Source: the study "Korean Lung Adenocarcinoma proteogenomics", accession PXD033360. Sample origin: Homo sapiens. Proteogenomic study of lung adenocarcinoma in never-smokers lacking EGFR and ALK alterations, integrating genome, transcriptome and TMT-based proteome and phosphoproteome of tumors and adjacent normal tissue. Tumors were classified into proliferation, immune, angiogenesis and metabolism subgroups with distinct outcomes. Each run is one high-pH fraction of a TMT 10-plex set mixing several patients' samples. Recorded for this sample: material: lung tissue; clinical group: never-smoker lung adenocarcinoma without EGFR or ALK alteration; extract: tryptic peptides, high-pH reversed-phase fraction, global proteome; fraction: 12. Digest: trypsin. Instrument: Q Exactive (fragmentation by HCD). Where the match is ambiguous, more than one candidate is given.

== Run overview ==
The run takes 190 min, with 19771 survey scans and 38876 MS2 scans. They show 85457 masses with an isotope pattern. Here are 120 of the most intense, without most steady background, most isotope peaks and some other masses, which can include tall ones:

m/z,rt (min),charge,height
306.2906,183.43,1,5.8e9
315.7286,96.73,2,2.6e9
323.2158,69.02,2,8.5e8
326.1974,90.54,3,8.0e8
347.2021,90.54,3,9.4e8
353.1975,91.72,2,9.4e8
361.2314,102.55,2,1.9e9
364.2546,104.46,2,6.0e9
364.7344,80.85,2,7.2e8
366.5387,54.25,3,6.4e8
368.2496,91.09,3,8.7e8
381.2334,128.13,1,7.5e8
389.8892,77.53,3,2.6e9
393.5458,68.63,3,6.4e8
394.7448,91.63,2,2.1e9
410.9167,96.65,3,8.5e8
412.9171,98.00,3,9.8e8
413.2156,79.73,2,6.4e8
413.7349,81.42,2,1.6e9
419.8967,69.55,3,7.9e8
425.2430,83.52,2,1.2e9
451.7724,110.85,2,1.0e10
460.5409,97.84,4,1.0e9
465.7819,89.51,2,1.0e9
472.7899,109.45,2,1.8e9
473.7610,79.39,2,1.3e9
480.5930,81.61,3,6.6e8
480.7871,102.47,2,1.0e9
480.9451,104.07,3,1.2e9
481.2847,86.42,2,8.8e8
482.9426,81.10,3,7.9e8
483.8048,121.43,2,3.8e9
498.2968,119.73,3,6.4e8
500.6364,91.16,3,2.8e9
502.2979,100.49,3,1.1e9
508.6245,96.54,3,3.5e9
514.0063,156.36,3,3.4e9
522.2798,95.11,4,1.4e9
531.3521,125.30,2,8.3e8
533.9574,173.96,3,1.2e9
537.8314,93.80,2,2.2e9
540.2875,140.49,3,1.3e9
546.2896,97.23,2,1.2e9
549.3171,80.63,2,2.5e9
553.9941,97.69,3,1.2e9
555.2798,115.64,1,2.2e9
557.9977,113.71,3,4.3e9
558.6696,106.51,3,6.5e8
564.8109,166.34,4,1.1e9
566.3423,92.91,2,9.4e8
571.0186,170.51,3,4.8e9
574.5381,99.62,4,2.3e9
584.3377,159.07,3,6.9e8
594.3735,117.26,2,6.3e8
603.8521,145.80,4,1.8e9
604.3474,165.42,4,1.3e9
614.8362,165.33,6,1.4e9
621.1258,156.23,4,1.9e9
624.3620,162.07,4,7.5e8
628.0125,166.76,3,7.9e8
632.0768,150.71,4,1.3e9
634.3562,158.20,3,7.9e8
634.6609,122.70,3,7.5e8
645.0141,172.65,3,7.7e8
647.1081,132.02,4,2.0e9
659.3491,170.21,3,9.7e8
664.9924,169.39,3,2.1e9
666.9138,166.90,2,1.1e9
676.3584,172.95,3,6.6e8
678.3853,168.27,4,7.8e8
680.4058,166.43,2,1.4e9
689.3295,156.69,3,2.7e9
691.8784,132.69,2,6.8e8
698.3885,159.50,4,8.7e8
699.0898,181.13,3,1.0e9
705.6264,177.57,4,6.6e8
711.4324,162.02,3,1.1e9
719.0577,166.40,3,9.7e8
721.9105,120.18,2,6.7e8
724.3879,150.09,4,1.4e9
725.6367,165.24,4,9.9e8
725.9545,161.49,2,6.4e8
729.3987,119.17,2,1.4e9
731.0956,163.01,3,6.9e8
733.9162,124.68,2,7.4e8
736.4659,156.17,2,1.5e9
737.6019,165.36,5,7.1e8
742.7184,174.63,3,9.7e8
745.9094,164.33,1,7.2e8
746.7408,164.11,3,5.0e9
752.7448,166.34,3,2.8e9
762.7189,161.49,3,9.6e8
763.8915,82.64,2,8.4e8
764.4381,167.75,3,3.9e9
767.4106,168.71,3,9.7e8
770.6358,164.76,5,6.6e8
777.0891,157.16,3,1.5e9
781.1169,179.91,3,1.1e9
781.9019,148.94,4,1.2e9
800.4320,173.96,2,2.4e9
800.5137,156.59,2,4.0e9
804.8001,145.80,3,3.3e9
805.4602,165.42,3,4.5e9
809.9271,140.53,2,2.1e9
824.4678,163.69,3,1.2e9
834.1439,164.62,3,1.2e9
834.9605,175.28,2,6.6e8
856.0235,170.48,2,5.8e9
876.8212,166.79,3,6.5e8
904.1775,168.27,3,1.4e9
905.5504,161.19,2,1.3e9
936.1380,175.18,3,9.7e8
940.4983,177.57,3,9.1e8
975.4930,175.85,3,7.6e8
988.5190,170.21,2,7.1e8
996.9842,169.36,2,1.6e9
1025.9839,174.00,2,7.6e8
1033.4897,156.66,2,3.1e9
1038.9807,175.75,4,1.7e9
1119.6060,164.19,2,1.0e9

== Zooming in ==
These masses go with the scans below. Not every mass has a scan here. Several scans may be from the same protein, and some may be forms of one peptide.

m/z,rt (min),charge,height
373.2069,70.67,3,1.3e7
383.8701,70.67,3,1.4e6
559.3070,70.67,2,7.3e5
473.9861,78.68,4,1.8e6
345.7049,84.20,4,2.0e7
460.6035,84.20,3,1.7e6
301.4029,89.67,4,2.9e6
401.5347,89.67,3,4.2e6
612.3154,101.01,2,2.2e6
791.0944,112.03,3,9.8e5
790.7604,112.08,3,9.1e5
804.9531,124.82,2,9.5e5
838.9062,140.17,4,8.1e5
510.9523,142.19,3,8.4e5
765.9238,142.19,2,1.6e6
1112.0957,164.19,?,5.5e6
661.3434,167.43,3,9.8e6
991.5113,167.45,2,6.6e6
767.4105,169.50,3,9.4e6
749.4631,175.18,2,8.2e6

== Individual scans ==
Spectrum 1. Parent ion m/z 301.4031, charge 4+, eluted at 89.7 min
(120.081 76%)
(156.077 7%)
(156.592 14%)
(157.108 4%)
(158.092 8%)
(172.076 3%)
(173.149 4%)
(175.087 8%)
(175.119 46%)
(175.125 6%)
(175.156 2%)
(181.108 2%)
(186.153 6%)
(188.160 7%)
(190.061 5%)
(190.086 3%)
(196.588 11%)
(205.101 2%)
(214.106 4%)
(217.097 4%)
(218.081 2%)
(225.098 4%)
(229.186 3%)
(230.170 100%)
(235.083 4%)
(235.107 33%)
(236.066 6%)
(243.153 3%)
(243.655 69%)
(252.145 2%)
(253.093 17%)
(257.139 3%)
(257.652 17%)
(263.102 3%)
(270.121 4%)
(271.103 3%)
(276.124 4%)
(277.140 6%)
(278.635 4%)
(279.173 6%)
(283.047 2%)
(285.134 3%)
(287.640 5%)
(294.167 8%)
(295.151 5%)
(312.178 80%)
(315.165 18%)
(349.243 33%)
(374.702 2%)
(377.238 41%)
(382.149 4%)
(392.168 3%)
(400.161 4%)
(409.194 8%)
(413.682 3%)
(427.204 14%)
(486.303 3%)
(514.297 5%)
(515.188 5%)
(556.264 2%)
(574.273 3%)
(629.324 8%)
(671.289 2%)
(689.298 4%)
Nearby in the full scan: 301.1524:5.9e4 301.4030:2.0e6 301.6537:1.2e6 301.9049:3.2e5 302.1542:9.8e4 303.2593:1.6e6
Assignments:
| m/z | ion |
|---|---|
| 175.119 | y1 +R |
| 312.178 | y2 +H |
| 156.592 | y2(2+) |
| 427.204 | y3 +D |
| 214.106 | y3(2+) |
| 574.273 | y4 +F |
| 287.640 | y4(2+) |
| 689.298 | y5 +D |
| 413.682 | y6(2+) +H |
| 276.124 | y6(3+) |
| 377.238 | b1 +(tmt)-F |
| 514.297 | b2 +H |
| 257.652 | b2(2+) |
| 629.324 | b3 +D |
| 315.165 | b3(2+) |
| 157.108 | y1-18 |
| 158.092 | y1-17 |
| 294.167 | y2-18 |
| 295.151 | y2-17 |
| 409.194 | y3-18 |
| 205.101 | y3-18(2+) |
| 556.264 | y4-18 |
| 278.635 | y4-18(2+) |
| 671.289 | y5-18 |
| 349.243 | a1 |
| 486.303 | a2 |
| 225.098 | internal-HD-28 |
| 235.107 | internal-DF-28 |
| 253.093 | internal-HD |
| 263.102 | internal-DF |
| 400.161 | internal-HDF |
| 515.188 | internal-HDFD |
| 120.081 | F immonium |
| 230.170 | intact tag |
Putative peptide: (tmt)-FHDFDHR
Estimated probability: 99%
Runners-up: nothing close
Protein: Scaffold attachment factor B1 (SAFB, Q15424) (or a close relative)

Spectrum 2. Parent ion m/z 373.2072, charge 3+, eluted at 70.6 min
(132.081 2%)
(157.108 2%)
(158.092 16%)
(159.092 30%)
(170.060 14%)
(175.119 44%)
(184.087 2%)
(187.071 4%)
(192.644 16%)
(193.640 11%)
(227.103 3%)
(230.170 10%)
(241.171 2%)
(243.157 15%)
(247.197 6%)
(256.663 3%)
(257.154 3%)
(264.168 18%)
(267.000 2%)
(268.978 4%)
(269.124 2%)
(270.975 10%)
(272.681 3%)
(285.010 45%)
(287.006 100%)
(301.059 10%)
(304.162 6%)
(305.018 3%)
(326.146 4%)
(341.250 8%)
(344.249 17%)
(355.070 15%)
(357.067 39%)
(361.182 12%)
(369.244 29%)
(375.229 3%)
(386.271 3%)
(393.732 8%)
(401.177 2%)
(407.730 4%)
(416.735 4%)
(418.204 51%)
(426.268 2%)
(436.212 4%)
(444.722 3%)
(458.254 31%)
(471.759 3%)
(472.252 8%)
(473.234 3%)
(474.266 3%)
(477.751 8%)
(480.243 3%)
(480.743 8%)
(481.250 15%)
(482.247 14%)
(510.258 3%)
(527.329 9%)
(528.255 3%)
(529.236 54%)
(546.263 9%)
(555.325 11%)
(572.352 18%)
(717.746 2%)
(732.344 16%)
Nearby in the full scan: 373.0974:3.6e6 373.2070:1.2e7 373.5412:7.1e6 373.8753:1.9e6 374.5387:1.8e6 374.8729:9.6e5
Assignments:
| m/z | ion |
|---|---|
| 175.119 | y1 +R |
| 304.162 | y2 +E |
| 361.182 | y3 +G |
| 418.204 | y4 +G |
| 546.263 | y5 +Q |
| 732.344 | y6 +W |
| 386.271 | b1 +(tmt)-R |
| 193.640 | b1(2+) |
| 572.352 | b2 +W |
| 407.730 | b5(2+) +QGG |
| 472.252 | b6(2+) +E |
| 157.108 | y1-18 |
| 158.092 | y1-17 |
| 401.177 | y4-17 |
| 528.255 | y5-18 |
| 529.236 | y5-17 |
| 555.325 | b2-17 |
| 159.092 | W immonium |
| 230.170 | intact tag |
Putative peptide: (tmt)-RWQGGER
Estimated probability: 99%
Runners-up: nothing close
Protein: Scaffold attachment factor B1 (SAFB, Q15424) (or a close relative)

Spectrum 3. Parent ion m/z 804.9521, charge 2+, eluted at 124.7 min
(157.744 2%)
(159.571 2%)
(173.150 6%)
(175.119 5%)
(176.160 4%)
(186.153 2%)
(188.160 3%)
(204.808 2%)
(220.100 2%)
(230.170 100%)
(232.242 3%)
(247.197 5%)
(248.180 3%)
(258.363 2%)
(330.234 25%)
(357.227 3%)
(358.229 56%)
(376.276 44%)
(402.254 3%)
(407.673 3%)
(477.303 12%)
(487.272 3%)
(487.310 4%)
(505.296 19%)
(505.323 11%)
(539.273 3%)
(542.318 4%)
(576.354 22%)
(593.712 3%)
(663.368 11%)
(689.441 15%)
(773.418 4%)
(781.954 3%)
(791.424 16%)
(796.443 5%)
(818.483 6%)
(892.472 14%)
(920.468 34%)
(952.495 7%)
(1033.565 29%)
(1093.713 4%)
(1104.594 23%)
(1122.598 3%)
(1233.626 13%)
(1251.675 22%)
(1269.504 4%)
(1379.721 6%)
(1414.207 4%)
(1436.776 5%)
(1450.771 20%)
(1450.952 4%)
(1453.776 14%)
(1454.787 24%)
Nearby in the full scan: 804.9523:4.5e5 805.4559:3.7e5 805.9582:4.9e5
Assignments:
| m/z | ion |
|---|---|
| 376.276 | y1 +K(tmt) |
| 505.323 | y2 +E |
| 576.354 | y3 +A |
| 689.441 | y4 +I |
| 818.483 | y5 +E |
| 1251.675 | y9 |
| 358.229 | b1 +(tmt)-Q |
| 505.296 | b2 +F |
| 663.368 | b4 +AS |
| 791.424 | b5 +Q |
| 920.468 | b6 +E |
| 1033.565 | b7 +I |
| 1104.594 | b8 +A |
| 1233.626 | b9 +E |
| 487.310 | y2-18 |
| 773.418 | b5-18 |
| 330.234 | a1 |
| 477.303 | a2 |
| 892.472 | a6 |
| 796.443 | p-17(2+) |
| 230.170 | intact tag |
Putative peptide: (tmt)-QFASQEIAEK(tmt)
Estimated probability: 50%
Runners-up: (tmt)-QFASQELAEK(tmt), 50%
The sequence fits with Ile and with Leu.
Protein: Heterogeneous nuclear ribonucleoprotein H (HNRNPH1, P31943) (or a close relative)

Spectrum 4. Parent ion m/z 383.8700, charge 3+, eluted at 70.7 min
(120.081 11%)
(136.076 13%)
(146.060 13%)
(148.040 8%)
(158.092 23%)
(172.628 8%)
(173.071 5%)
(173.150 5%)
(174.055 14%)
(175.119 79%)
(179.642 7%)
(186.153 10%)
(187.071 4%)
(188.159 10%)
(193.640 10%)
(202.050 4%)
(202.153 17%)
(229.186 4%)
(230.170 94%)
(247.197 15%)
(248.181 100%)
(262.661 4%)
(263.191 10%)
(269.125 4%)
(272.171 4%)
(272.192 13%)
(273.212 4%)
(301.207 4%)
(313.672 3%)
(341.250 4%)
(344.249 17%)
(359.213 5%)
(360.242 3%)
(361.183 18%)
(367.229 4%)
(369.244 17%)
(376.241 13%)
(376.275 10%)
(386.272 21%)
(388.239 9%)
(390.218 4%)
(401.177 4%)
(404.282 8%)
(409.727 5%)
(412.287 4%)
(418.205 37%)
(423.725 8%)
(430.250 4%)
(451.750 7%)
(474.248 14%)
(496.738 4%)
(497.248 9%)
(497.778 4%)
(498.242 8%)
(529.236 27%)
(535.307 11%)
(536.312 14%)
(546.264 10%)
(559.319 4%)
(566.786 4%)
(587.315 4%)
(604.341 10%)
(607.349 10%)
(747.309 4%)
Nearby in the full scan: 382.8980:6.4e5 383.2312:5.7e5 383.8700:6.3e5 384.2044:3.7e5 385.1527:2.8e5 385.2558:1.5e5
Relative to scan 2, this peptide measures about 31.99 Da heavier. Recurring here: that scan's b1, b1(2+), y1, y3, y4 and y5. Moved by the same mass, divided by the ion's charge: that scan's b2 to 604.341, b5(2+) to 423.725.
Assignments:
| m/z | ion |
|---|---|
| 175.119 | y1 +R |
| 361.183 | y3 +GE |
| 418.205 | y4 +G |
| 546.264 | y5 +Q |
| 386.272 | b1 +(tmt)-R |
| 193.640 | b1(2+) |
| 604.341 | b2 +W(diox) |
| 423.725 | b5(2+) +QGG |
| 158.092 | y1-17 |
| 401.177 | y4-17 |
| 529.236 | y5-17 |
| 747.309 | y6-17 |
| 587.315 | b2-17 |
| 230.170 | intact tag |
Putative peptide: (tmt)-RW(diox)QGGER
Estimated probability: 90%
Runners-up: nothing close
Protein: Scaffold attachment factor B1 (SAFB, Q15424) (or a close relative)

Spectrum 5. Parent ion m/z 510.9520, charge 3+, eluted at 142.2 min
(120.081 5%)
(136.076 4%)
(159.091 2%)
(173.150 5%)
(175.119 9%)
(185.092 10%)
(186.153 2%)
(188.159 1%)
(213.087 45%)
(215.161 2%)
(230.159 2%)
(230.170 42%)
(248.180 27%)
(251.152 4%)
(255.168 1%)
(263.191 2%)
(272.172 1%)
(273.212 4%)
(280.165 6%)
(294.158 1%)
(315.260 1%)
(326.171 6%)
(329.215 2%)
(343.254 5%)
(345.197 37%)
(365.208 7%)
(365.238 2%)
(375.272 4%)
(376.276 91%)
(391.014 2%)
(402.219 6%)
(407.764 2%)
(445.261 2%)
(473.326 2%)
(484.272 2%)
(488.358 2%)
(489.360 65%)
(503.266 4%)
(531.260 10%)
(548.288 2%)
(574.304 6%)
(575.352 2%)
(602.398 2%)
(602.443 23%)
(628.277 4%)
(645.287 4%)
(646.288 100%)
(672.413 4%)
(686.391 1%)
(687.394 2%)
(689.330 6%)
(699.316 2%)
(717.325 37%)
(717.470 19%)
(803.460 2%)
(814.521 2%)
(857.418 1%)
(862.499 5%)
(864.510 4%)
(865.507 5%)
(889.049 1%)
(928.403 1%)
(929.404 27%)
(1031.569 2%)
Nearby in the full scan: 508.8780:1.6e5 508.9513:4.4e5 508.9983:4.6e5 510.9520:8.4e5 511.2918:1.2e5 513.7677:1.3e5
Assignments:
| m/z | ion |
|---|---|
| 376.276 | y1 +K(tmt) |
| 489.360 | y2 +L |
| 602.443 | y3 +L |
| 717.470 | y4 +D |
| 814.521 | y5 +P |
| 407.764 | y5(2+) |
| 345.197 | b1 +(tmt)-N(deam) |
| 402.219 | b2 +G |
| 531.260 | b3 +E |
| 646.288 | b4 +D |
| 717.325 | b5 +A |
| 929.404 | b7 +PD |
| 628.277 | b4-18 |
| 699.316 | b5-18 |
| 503.266 | a3 |
| 689.330 | a5 |
| 185.092 | internal-PD-28 |
| 213.087 | internal-PD |
| 326.171 | internal-PDL |
| 230.170 | intact tag |
Putative peptide: (tmt)-N(deam)GEDAPDLLK(tmt)
Estimated probability: 99%
Runners-up: nothing close
Protein: Sodium-dependent phosphate transport protein 2B (SLC34A2, O95436)

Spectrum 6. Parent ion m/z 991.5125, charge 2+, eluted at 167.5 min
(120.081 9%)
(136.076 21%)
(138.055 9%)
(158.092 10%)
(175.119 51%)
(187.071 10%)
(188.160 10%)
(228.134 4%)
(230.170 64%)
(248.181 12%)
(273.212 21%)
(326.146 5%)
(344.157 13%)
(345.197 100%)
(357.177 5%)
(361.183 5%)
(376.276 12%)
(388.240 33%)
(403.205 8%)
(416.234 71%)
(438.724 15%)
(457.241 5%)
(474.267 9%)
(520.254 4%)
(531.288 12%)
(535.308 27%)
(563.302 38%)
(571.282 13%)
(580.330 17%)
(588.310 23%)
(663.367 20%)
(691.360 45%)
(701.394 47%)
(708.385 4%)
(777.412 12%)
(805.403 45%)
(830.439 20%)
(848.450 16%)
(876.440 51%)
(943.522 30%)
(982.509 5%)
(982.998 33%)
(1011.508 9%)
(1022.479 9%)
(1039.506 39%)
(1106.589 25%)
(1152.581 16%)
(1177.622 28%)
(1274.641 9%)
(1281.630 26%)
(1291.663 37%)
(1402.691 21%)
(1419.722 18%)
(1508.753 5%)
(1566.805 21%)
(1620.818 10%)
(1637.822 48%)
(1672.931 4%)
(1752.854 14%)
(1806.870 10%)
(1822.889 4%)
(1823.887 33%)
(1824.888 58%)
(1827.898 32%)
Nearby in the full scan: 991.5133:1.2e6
Assignments:
| m/z | ion |
|---|---|
| 175.119 | y1 +R |
| 361.183 | y3 +GE |
| 474.267 | y4 +L |
| 531.288 | y5 +G |
| 588.310 | y6 +G |
| 701.394 | y7 +L |
| 830.439 | y8 +E |
| 943.522 | y9 +L |
| 1106.589 | y10 +Y |
| 1177.622 | y11 +A |
| 1291.663 | y12 +N |
| 1419.722 | y13 +Q |
| 1637.822 | y15 +AF |
| 345.197 | b1 +(tmt)-D |
| 416.234 | b2 +A |
| 563.302 | b3 +F |
| 691.360 | b4 +Q |
| 805.403 | b5 +N |
| 876.440 | b6 +A |
| 1039.506 | b7 +Y |
| 1152.581 | b8 +L |
| 1281.630 | b9 +E |
| 1508.753 | b12 +LGG |
| 158.092 | y1-17 |
| 344.157 | y3-17 |
| 457.241 | y4-17 |
| 571.282 | y6-17 |
| 1274.641 | y12-17 |
| 1402.691 | y13-17 |
| 1022.479 | b7-17 |
| 388.240 | a2 |
| 535.308 | a3 |
| 663.367 | a4 |
| 777.412 | a5 |
| 848.450 | a6 |
| 1011.508 | a7 |
| 982.509 | p-18(2+) |
| 982.998 | p-17(2+) |
| 187.071 | internal-GE |
| 228.134 | internal-LGG |
| 357.177 | internal-ELGG |
| 120.081 | F immonium |
| 136.076 | Y immonium |
| 230.170 | intact tag |
Putative peptide: (tmt)-DAFQNAYLELGGLGER
Estimated probability: 99%
Runners-up: nothing close
Protein: Sodium/potassium-transporting ATPase subunit alpha-1 (ATP1A1, P05023)

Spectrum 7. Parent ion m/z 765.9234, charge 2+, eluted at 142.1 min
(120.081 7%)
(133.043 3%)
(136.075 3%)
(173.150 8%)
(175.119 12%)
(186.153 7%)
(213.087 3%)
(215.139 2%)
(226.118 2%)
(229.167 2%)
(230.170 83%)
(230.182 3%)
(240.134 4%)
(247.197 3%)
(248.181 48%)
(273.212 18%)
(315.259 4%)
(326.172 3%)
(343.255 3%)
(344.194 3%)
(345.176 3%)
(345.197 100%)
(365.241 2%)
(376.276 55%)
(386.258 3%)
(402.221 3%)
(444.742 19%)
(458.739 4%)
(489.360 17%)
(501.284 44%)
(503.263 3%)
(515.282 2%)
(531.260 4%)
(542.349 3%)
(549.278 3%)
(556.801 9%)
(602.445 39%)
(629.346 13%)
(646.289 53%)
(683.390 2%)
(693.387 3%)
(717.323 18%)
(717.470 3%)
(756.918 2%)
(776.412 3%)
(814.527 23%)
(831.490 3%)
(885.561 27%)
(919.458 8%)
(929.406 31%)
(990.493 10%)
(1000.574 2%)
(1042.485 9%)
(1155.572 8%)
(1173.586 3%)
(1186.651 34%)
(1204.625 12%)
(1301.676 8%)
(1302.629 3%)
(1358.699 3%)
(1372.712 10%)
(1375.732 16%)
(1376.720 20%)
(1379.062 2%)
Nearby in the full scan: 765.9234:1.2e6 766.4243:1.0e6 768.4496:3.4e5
The same neutral mass as scan 5, at another charge and at about the same time. Recurring here: scan 5's b4, b5, b7, y1, y2, y3, y4 and y5.
Assignments:
| m/z | ion |
|---|---|
| 376.276 | y1 +K(tmt) |
| 489.360 | y2 +L |
| 602.445 | y3 +L |
| 717.470 | y4 +D |
| 814.527 | y5 +P |
| 885.561 | y6 +A |
| 1186.651 | y9 +GED |
| 345.197 | b1 +(tmt)-N(deam) |
| 402.221 | b2 +G |
| 531.260 | b3 +E |
| 646.289 | b4 +D |
| 717.323 | b5 +A |
| 929.406 | b7 +PD |
| 1042.485 | b8 +L |
| 1155.572 | b9 +L |
| 556.801 | y8-17(2+) |
| 503.263 | a3 |
| 756.918 | p-18(2+) |
| 213.087 | internal-PD |
| 326.172 | internal-PDL |
| 230.170 | intact tag |
Putative peptide: (tmt)-N(deam)GEDAPDLLK(tmt)
Estimated probability: 99%
Runners-up: nothing close
Protein: Sodium-dependent phosphate transport protein 2B (SLC34A2, O95436)

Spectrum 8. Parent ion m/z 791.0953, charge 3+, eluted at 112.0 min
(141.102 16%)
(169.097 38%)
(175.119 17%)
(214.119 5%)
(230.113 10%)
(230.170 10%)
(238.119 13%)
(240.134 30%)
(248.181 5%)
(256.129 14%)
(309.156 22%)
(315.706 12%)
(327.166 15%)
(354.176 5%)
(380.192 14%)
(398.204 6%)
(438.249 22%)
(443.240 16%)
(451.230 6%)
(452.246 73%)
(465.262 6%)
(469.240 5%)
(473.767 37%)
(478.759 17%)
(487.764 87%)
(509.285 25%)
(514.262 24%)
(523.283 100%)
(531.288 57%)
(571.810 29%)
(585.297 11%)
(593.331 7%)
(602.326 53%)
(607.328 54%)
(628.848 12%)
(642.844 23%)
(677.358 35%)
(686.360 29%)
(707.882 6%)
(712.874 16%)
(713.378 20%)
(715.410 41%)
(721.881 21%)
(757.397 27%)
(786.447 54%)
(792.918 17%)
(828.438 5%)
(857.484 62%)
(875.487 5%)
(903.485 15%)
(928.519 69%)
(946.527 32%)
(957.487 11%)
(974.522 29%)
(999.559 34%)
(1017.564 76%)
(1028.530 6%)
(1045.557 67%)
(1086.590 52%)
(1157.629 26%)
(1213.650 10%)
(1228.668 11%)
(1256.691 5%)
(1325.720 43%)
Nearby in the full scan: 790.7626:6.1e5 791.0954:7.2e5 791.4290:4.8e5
Assignments:
| m/z | ion |
|---|---|
| 175.119 | y1 +R |
| 531.288 | y5 |
| 602.326 | y6 +A |
| 715.410 | y7 +L |
| 786.447 | y8 +A |
| 857.484 | y9 +A |
| 928.519 | y10 +A |
| 999.559 | y11 +A |
| 1086.590 | y12 +S |
| 1157.629 | y13 +A |
| 1228.668 | y14 +A |
| 1325.720 | y15 +P |
| 903.485 | b8 |
| 452.246 | b8(2+) |
| 974.522 | b9 +A |
| 487.764 | b9(2+) |
| 1045.557 | b10 +A |
| 523.283 | b10(2+) |
| 571.810 | b11(2+) +P |
| 1213.650 | b12 +A |
| 607.328 | b12(2+) |
| 642.844 | b13(2+) +A |
| 686.360 | b14(2+) +S |
| 721.881 | b15(2+) +A |
| 757.397 | b16(2+) +A |
| 792.918 | b17(2+) +A |
| 828.438 | b18(2+) +A |
| 514.262 | y5-17 |
| 585.297 | y6-17 |
| 443.240 | b8-18(2+) |
| 957.487 | b9-17 |
| 478.759 | b9-18(2+) |
| 1028.530 | b10-17 |
| 677.358 | b14-18(2+) |
| 712.874 | b15-18(2+) |
| 875.487 | a8 |
| 946.527 | a9 |
| 1017.564 | a10 |
| 141.102 | internal-AP-28 |
| 169.097 | internal-AP |
| 214.119 | internal-AAA |
| 230.113 | internal-ASA |
| 238.119 | internal-APS-18 |
| 240.134 | internal-AAP |
| 256.129 | internal-APS |
| 327.166 | internal-SAAP |
| 398.204 | internal-PAASA |
| 469.240 | internal-PAASAA |
| 230.170 | intact tag |
| 713.378 | b15-18(2+)+i |
Putative peptide: (tmt)-RSGASGASAAPAASAAAALAPSATR with an M+1 precursor
Estimated probability: 99%
Runners-up: nothing close
Protein: Centromere protein V (CENPV, Q7Z7K6)

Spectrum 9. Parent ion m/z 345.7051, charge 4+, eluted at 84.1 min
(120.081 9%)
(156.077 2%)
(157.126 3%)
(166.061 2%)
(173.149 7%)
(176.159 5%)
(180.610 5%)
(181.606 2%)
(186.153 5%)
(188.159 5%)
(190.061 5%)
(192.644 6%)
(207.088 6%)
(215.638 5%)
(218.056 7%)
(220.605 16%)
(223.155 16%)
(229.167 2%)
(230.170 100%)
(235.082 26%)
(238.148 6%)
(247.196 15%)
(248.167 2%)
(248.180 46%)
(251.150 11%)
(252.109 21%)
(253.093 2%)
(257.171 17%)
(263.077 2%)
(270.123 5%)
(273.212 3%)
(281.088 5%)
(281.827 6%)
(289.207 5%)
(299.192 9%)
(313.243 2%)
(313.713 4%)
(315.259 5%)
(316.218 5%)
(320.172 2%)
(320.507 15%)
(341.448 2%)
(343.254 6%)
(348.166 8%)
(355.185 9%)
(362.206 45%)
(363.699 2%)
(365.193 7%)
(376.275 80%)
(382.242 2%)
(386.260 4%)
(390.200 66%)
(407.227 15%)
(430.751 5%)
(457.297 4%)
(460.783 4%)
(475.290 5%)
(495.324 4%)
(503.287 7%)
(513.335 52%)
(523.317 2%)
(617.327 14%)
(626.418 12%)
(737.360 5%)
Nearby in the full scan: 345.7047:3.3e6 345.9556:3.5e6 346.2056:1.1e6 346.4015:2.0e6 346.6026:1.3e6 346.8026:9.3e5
Assignments:
| m/z | ion |
|---|---|
| 376.275 | y1 +K(tmt) |
| 513.335 | y2 +H |
| 257.171 | y2(2+) |
| 626.418 | y3 +L |
| 313.713 | y3(2+) |
| 382.242 | y4(2+) +H |
| 390.200 | b1 +(tmt)-C(cam) |
| 503.287 | b2 +I |
| 617.327 | b3 +N |
| 495.324 | y2-18 |
| 430.751 | y5-17(2+) |
| 737.360 | b4-17 |
| 362.206 | a1 |
| 475.290 | a2 |
| 341.448 | p-17(4+) |
| 223.155 | internal-HL-28 |
| 251.150 | internal-HL |
| 252.109 | internal-NH |
| 365.193 | internal-INH |
| 230.170 | intact tag |
Putative peptide: (tmt)-C(cam)INHLHK(tmt)
Estimated probability: 99%
Runners-up: nothing close
Protein: Scaffold attachment factor B1 (SAFB, Q15424)

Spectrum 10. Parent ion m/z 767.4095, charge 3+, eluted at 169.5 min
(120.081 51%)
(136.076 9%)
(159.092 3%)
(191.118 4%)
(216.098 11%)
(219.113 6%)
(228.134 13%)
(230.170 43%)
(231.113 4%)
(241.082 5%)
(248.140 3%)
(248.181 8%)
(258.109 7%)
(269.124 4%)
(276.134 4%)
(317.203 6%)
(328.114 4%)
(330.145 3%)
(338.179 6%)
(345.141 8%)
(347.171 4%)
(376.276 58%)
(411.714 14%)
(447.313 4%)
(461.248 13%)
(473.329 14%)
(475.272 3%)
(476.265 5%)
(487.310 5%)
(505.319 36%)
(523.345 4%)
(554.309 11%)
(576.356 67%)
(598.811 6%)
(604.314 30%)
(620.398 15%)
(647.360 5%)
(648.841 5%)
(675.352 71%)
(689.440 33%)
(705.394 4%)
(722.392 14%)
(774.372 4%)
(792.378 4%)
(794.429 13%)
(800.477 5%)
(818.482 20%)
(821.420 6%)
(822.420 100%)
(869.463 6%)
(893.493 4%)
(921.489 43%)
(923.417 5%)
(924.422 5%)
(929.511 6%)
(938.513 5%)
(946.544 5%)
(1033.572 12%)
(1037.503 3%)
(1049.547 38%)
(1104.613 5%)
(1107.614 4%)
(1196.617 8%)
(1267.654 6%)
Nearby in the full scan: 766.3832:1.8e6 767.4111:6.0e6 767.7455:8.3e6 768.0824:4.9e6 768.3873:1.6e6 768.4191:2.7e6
Assignments:
| m/z | ion |
|---|---|
| 376.276 | y1 +K(tmt) |
| 505.319 | y2 +E |
| 576.356 | y3 +A |
| 689.440 | y4 +I |
| 818.482 | y5 +E |
| 946.544 | y6 +Q |
| 1033.572 | y7 +S |
| 1104.613 | y8 +A |
| 317.203 | b1 +(tmt)-S |
| 475.272 | b3 +TG |
| 604.314 | b4 +E |
| 675.352 | b5 +A |
| 822.420 | b6 +F |
| 921.489 | b7 +V |
| 1049.547 | b8 +Q |
| 1196.617 | b9 +F |
| 1267.654 | b10 +A |
| 487.310 | y2-18 |
| 800.477 | y5-18 |
| 929.511 | y6-17 |
| 647.360 | a5 |
| 794.429 | a6 |
| 893.493 | a7 |
| 191.118 | internal-AF-28 |
| 216.098 | internal-SQ |
| 219.113 | internal-AF |
| 228.134 | internal-VQ |
| 248.140 | internal-QF-28 |
| 258.109 | internal-QE |
| 276.134 | internal-QF |
| 345.141 | internal-SQE |
| 347.171 | internal-QFA |
| 120.081 | F immonium |
| 230.170 | intact tag |
Putative peptide: (tmt)-STGEAFVQFASQEIAEK(tmt)
Estimated probability: 99%
Runners-up: nothing close
Protein: Heterogeneous nuclear ribonucleoprotein H (HNRNPH1, P31943) (or a close relative)

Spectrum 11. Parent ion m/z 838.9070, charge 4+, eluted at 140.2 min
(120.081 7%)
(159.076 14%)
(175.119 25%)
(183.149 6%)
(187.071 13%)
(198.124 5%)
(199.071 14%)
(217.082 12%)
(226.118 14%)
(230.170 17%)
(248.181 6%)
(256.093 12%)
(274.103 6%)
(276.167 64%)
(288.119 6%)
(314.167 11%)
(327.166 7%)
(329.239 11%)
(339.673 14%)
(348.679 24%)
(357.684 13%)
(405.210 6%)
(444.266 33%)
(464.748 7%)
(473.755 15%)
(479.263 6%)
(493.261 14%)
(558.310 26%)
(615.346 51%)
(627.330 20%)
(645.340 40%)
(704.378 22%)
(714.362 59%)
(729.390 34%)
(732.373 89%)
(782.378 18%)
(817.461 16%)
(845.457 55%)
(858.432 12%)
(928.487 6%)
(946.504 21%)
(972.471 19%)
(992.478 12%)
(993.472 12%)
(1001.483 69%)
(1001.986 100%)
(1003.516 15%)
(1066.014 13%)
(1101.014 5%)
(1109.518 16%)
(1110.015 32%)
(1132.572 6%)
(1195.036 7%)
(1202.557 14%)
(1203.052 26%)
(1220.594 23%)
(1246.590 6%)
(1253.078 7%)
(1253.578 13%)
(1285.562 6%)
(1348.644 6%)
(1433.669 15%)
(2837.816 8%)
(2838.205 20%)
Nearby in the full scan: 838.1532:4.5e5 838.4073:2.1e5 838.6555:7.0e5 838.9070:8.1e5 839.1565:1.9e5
Assignments:
| m/z | ion |
|---|---|
| 175.119 | y1 +R |
| 276.167 | y2 +T |
| 405.210 | y3 +E |
| 615.346 | y5 +PL |
| 729.390 | y6 +N |
| 858.432 | y7 +E |
| 972.471 | y8 +N |
| 1220.594 | y10 +FT |
| 1001.483 | y17(2+) |
| 1066.014 | y18(2+) +E |
| 1109.518 | y19(2+) +S |
| 1202.557 | y21(2+) +GE |
| 1253.078 | y22(2+) +T |
| 329.239 | b1 +(tmt)-V |
| 444.266 | b2 +D |
| 558.310 | b3 +N |
| 645.340 | b4 +S |
| 732.373 | b5 +S |
| 845.457 | b6 +L |
| 946.504 | b7 +T |
| 1132.572 | b9 +GE |
| 1348.644 | b11 +SE |
| 1246.590 | b21(2+) |
| 992.478 | y17-18(2+) |
| 1101.014 | y19-17(2+) |
| 627.330 | b4-18 |
| 714.362 | b5-18 |
| 928.487 | b7-18 |
| 704.378 | a5 |
| 817.461 | a6 |
| 159.076 | internal-TG |
| 187.071 | internal-GE |
| 198.124 | internal-PQ-28 |
| 199.071 | internal-ES-18 |
| 217.082 | internal-ES |
| 226.118 | internal-PQ |
| 256.093 | internal-GES-18 |
| 274.103 | internal-GES |
| 288.119 | internal-TGE |
| 327.166 | internal-PQT |
| 120.081 | F immonium |
| 230.170 | intact tag |
| 1001.986 | y17(2+)+i |
| 1110.015 | y19(2+)+i |
| 1203.052 | y21(2+)+i |
| 1253.578 | y22(2+)+i |
Putative peptide: (tmt)-VDNSSLTGESEPQTRSPDFTNENPLETR with an M+3 precursor
Estimated probability: 99%
Runners-up: nothing close
Protein: Sodium/potassium-transporting ATPase subunit alpha-1 (ATP1A1, P05023)

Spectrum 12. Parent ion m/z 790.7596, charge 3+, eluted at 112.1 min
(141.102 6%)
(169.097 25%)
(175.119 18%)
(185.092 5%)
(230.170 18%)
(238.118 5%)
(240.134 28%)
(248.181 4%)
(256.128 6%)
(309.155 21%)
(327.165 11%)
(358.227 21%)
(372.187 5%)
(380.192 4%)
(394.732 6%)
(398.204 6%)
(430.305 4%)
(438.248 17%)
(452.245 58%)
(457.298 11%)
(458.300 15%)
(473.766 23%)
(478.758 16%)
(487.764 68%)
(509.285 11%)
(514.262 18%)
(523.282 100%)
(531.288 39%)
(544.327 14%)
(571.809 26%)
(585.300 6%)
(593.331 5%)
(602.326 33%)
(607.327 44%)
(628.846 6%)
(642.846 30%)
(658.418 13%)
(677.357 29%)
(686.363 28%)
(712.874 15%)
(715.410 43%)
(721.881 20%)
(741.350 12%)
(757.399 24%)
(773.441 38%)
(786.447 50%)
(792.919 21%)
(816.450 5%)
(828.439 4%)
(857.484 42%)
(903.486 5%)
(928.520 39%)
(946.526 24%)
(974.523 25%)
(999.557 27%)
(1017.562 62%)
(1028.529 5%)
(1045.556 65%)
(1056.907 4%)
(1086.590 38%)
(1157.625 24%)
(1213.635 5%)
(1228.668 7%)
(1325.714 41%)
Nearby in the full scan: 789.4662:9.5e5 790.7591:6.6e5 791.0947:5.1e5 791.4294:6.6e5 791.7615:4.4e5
Assignments:
| m/z | ion |
|---|---|
| 175.119 | y1 +R |
| 531.288 | y5 |
| 602.326 | y6 +A |
| 715.410 | y7 +L |
| 786.447 | y8 +A |
| 857.484 | y9 +A |
| 928.520 | y10 +A |
| 999.557 | y11 +A |
| 1086.590 | y12 +S |
| 1157.625 | y13 +A |
| 1228.668 | y14 +A |
| 1325.714 | y15 +P |
| 816.450 | b7 |
| 903.486 | b8 +S |
| 452.245 | b8(2+) |
| 974.523 | b9 +A |
| 487.764 | b9(2+) |
| 1045.556 | b10 +A |
| 523.282 | b10(2+) |
| 571.809 | b11(2+) +P |
| 607.327 | b12(2+) +A |
| 642.846 | b13(2+) +A |
| 686.363 | b14(2+) +S |
| 721.881 | b15(2+) +A |
| 757.399 | b16(2+) +A |
| 792.919 | b17(2+) +A |
| 828.439 | b18(2+) +A |
| 514.262 | y5-17 |
| 585.300 | y6-17 |
| 478.758 | b9-18(2+) |
| 1028.529 | b10-17 |
| 677.357 | b14-18(2+) |
| 712.874 | b15-18(2+) |
| 946.526 | a9 |
| 1017.562 | a10 |
| 141.102 | internal-AP-28 |
| 169.097 | internal-AP |
| 185.092 | internal-PS |
| 238.118 | internal-APS-18 |
| 240.134 | internal-AAP |
| 256.128 | internal-APS |
| 327.165 | internal-SAAP |
| 398.204 | internal-PAASA |
| 230.170 | intact tag |
Putative peptide: (tmt)-RSGASGASAAPAASAAAALAPSATR
Estimated probability: 99%
Runners-up: nothing close
Protein: Centromere protein V (CENPV, Q7Z7K6)

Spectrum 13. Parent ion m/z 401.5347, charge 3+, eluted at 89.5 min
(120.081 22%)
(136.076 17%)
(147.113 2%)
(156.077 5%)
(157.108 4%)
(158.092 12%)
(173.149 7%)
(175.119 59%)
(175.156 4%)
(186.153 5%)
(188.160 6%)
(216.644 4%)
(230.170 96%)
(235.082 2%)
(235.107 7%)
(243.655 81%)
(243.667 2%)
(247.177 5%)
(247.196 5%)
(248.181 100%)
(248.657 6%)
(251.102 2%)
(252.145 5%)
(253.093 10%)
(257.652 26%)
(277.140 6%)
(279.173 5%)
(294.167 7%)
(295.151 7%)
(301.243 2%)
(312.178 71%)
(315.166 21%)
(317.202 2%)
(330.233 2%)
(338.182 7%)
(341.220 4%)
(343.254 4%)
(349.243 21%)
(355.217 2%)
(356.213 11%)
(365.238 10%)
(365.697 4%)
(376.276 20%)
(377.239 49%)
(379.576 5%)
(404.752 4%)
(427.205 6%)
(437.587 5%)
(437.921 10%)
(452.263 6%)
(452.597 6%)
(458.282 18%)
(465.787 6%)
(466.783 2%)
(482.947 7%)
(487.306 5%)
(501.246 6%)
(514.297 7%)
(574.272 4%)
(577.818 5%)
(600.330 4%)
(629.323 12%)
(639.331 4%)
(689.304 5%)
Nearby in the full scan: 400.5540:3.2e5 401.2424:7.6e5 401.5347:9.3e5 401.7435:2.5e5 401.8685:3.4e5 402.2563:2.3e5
Same neutral mass as scan 1, at another charge and at about the same time. Shared peaks include scan 1's b2(2+), b3, b3(2+), y1, y2, y3, y4 and y5.
Assignments:
| m/z | ion |
|---|---|
| 175.119 | y1 +R |
| 312.178 | y2 +H |
| 427.205 | y3 +D |
| 574.272 | y4 +F |
| 689.304 | y5 +D |
| 377.239 | b1 +(tmt)-F |
| 514.297 | b2 +H |
| 257.652 | b2(2+) |
| 629.323 | b3 +D |
| 315.166 | b3(2+) |
| 157.108 | y1-18 |
| 158.092 | y1-17 |
| 294.167 | y2-18 |
| 295.151 | y2-17 |
| 349.243 | a1 |
| 120.081 | F immonium |
| 230.170 | intact tag |
Putative peptide: (tmt)-FHDFDHR
Estimated probability: 99%
Runners-up: nothing close
Protein: Scaffold attachment factor B1 (SAFB, Q15424) (or a close relative)

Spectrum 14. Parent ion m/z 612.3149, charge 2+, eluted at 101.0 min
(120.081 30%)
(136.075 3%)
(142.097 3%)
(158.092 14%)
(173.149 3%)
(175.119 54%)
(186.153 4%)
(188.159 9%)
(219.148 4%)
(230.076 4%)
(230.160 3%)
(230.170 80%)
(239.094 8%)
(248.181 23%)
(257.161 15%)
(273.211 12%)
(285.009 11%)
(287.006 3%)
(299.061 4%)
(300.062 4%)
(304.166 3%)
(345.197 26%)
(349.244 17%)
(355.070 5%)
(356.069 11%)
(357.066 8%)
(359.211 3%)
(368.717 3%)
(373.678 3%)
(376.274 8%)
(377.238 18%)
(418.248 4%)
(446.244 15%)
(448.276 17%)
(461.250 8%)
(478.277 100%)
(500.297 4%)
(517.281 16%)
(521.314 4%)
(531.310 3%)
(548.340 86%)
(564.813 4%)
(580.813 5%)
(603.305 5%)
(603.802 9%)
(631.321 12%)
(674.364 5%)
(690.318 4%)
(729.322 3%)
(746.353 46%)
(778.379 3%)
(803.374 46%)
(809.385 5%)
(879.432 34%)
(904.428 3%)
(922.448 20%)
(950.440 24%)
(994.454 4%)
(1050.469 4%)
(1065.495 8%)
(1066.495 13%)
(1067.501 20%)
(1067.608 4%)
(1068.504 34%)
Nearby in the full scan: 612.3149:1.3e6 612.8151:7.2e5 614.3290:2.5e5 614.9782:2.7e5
Assignments:
| m/z | ion |
|---|---|
| 175.119 | y1 +R |
| 478.277 | y4 +GFV |
| 778.379 | y7 +AND |
| 879.432 | y8 +T |
| 345.197 | b1 +(tmt)-D |
| 446.244 | b2 +T |
| 517.281 | b3 +A |
| 631.321 | b4 +N |
| 746.353 | b5 +D |
| 803.374 | b6 +G |
| 950.440 | b7 +F |
| 158.092 | y1-17 |
| 257.161 | y2-17 |
| 461.250 | y4-17 |
| 690.318 | y6-17 |
| 729.322 | b5-17 |
| 418.248 | a2 |
| 922.448 | a7 |
| 603.305 | p-18(2+) |
| 603.802 | p-17(2+) |
| 230.076 | internal-ND |
| 304.166 | internal-GFV |
| 120.081 | F immonium |
| 230.170 | intact tag |
Putative peptide: (tmt)-DTANDGFVR
Estimated probability: 99%
Runners-up: nothing close
Protein: Heterogeneous nuclear ribonucleoprotein H (HNRNPH1, P31943) (or a close relative)

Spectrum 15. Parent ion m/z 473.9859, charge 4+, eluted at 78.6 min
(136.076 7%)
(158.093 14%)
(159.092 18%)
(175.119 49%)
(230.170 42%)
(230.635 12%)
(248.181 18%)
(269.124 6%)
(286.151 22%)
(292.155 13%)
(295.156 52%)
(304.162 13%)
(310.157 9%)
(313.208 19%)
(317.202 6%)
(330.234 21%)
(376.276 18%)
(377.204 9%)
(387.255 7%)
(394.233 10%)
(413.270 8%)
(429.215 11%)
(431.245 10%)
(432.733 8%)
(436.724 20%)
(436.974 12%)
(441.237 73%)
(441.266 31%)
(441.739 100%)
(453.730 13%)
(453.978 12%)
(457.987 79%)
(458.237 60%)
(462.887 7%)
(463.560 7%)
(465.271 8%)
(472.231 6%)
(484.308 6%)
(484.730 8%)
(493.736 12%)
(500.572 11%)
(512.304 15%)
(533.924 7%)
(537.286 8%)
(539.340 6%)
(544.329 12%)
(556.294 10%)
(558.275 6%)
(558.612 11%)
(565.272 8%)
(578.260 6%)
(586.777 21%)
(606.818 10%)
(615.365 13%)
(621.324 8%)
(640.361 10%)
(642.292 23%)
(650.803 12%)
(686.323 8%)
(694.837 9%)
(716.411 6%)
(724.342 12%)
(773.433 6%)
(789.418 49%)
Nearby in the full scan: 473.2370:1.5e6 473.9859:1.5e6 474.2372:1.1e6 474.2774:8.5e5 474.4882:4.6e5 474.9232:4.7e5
Assignments:
| m/z | ion |
|---|---|
| 175.119 | y1 +R |
| 304.162 | y2 +E |
| 230.635 | y3(2+) +R |
| 295.156 | y4(2+) +E |
| 292.155 | y6(3+) +RE |
| 694.837 | y10(2+) |
| 463.560 | y10(3+) |
| 377.204 | b1 +(tmt)-M(ox) |
| 158.093 | y1-17 |
| 286.151 | y2-18 |
| 429.215 | y6-17(2+) |
| 493.736 | y7-17(2+) |
| 586.777 | y8-17(2+) |
| 650.803 | y9-17(2+) |
| 686.323 | y10-17(2+) |
| 441.266 | b2-64 |
| 512.304 | b3-64 |
| 640.361 | b4-64 |
| 457.987 | p-64(4+) |
| 472.231 | internal-WER |
| 159.092 | W immonium |
| 230.170 | intact tag |
| 458.237 | p-64(4+)+i |
Putative peptide: (tmt)-M(ox)QAQWEREERER
Estimated probability: 98%
Runners-up: nothing close
Protein: Scaffold attachment factor B1 (SAFB, Q15424)

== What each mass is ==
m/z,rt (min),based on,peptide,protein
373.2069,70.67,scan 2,(tmt)-RWQGGER,SAFB (or a close relative)
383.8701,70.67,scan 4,(tmt)-RW(diox)QGGER,SAFB (or a close relative)
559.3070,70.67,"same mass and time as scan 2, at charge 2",(tmt)-RWQGGER,SAFB (or a close relative)
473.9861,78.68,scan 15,(tmt)-M(ox)QAQWEREERER,SAFB
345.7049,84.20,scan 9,(tmt)-C(cam)INHLHK(tmt),SAFB
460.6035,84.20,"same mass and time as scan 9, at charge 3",(tmt)-C(cam)INHLHK(tmt),SAFB
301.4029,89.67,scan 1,(tmt)-FHDFDHR,SAFB (or a close relative)
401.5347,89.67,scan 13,(tmt)-FHDFDHR,SAFB (or a close relative)
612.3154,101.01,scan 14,(tmt)-DTANDGFVR,HNRNPH1 (or a close relative)
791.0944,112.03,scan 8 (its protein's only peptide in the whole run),(tmt)-RSGASGASAAPAASAAAALAPSATR with an M+1 precursor,CENPV (rests on one peptide)
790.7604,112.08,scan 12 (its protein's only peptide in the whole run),(tmt)-RSGASGASAAPAASAAAALAPSATR,CENPV (rests on one peptide)
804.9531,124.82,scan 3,(tmt)-QFASQEIAEK(tmt) (I or L uncertain),HNRNPH1 (or a close relative)
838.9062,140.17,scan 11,(tmt)-VDNSSLTGESEPQTRSPDFTNENPLETR with an M+3 precursor,ATP1A1
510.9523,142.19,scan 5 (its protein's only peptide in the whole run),(tmt)-N(deam)GEDAPDLLK(tmt),SLC34A2 (rests on one peptide)
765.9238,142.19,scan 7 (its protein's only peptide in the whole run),(tmt)-N(deam)GEDAPDLLK(tmt),SLC34A2 (rests on one peptide)
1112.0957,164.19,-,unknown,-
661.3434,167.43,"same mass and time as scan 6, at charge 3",(tmt)-DAFQNAYLELGGLGER,ATP1A1
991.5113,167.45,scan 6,(tmt)-DAFQNAYLELGGLGER,ATP1A1
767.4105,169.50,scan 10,(tmt)-STGEAFVQFASQEIAEK(tmt),HNRNPH1 (or a close relative)
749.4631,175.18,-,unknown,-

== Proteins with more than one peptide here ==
- Scans 1, 2, 4, 9, 13 and 15: 4 peptides of Scaffold attachment factor B1 (SAFB, Q15424). These scans cover residues 463-469, 633-644, 746-752 and 848-854 of its 915 residues. 2 of the peptides could also come from a close relative.
- Scans 3, 10 and 14: 3 peptides of Heterogeneous nuclear ribonucleoprotein H (HNRNPH1, P31943). These scans cover residues 106-114 and 151-167 of its 449 residues. Each could also come from a close relative.
- Scans 6 and 11: 2 peptides of Sodium/potassium-transporting ATPase subunit alpha-1 (ATP1A1, P05023). These scans cover residues 213-240 and 536-551 of its 1023 residues.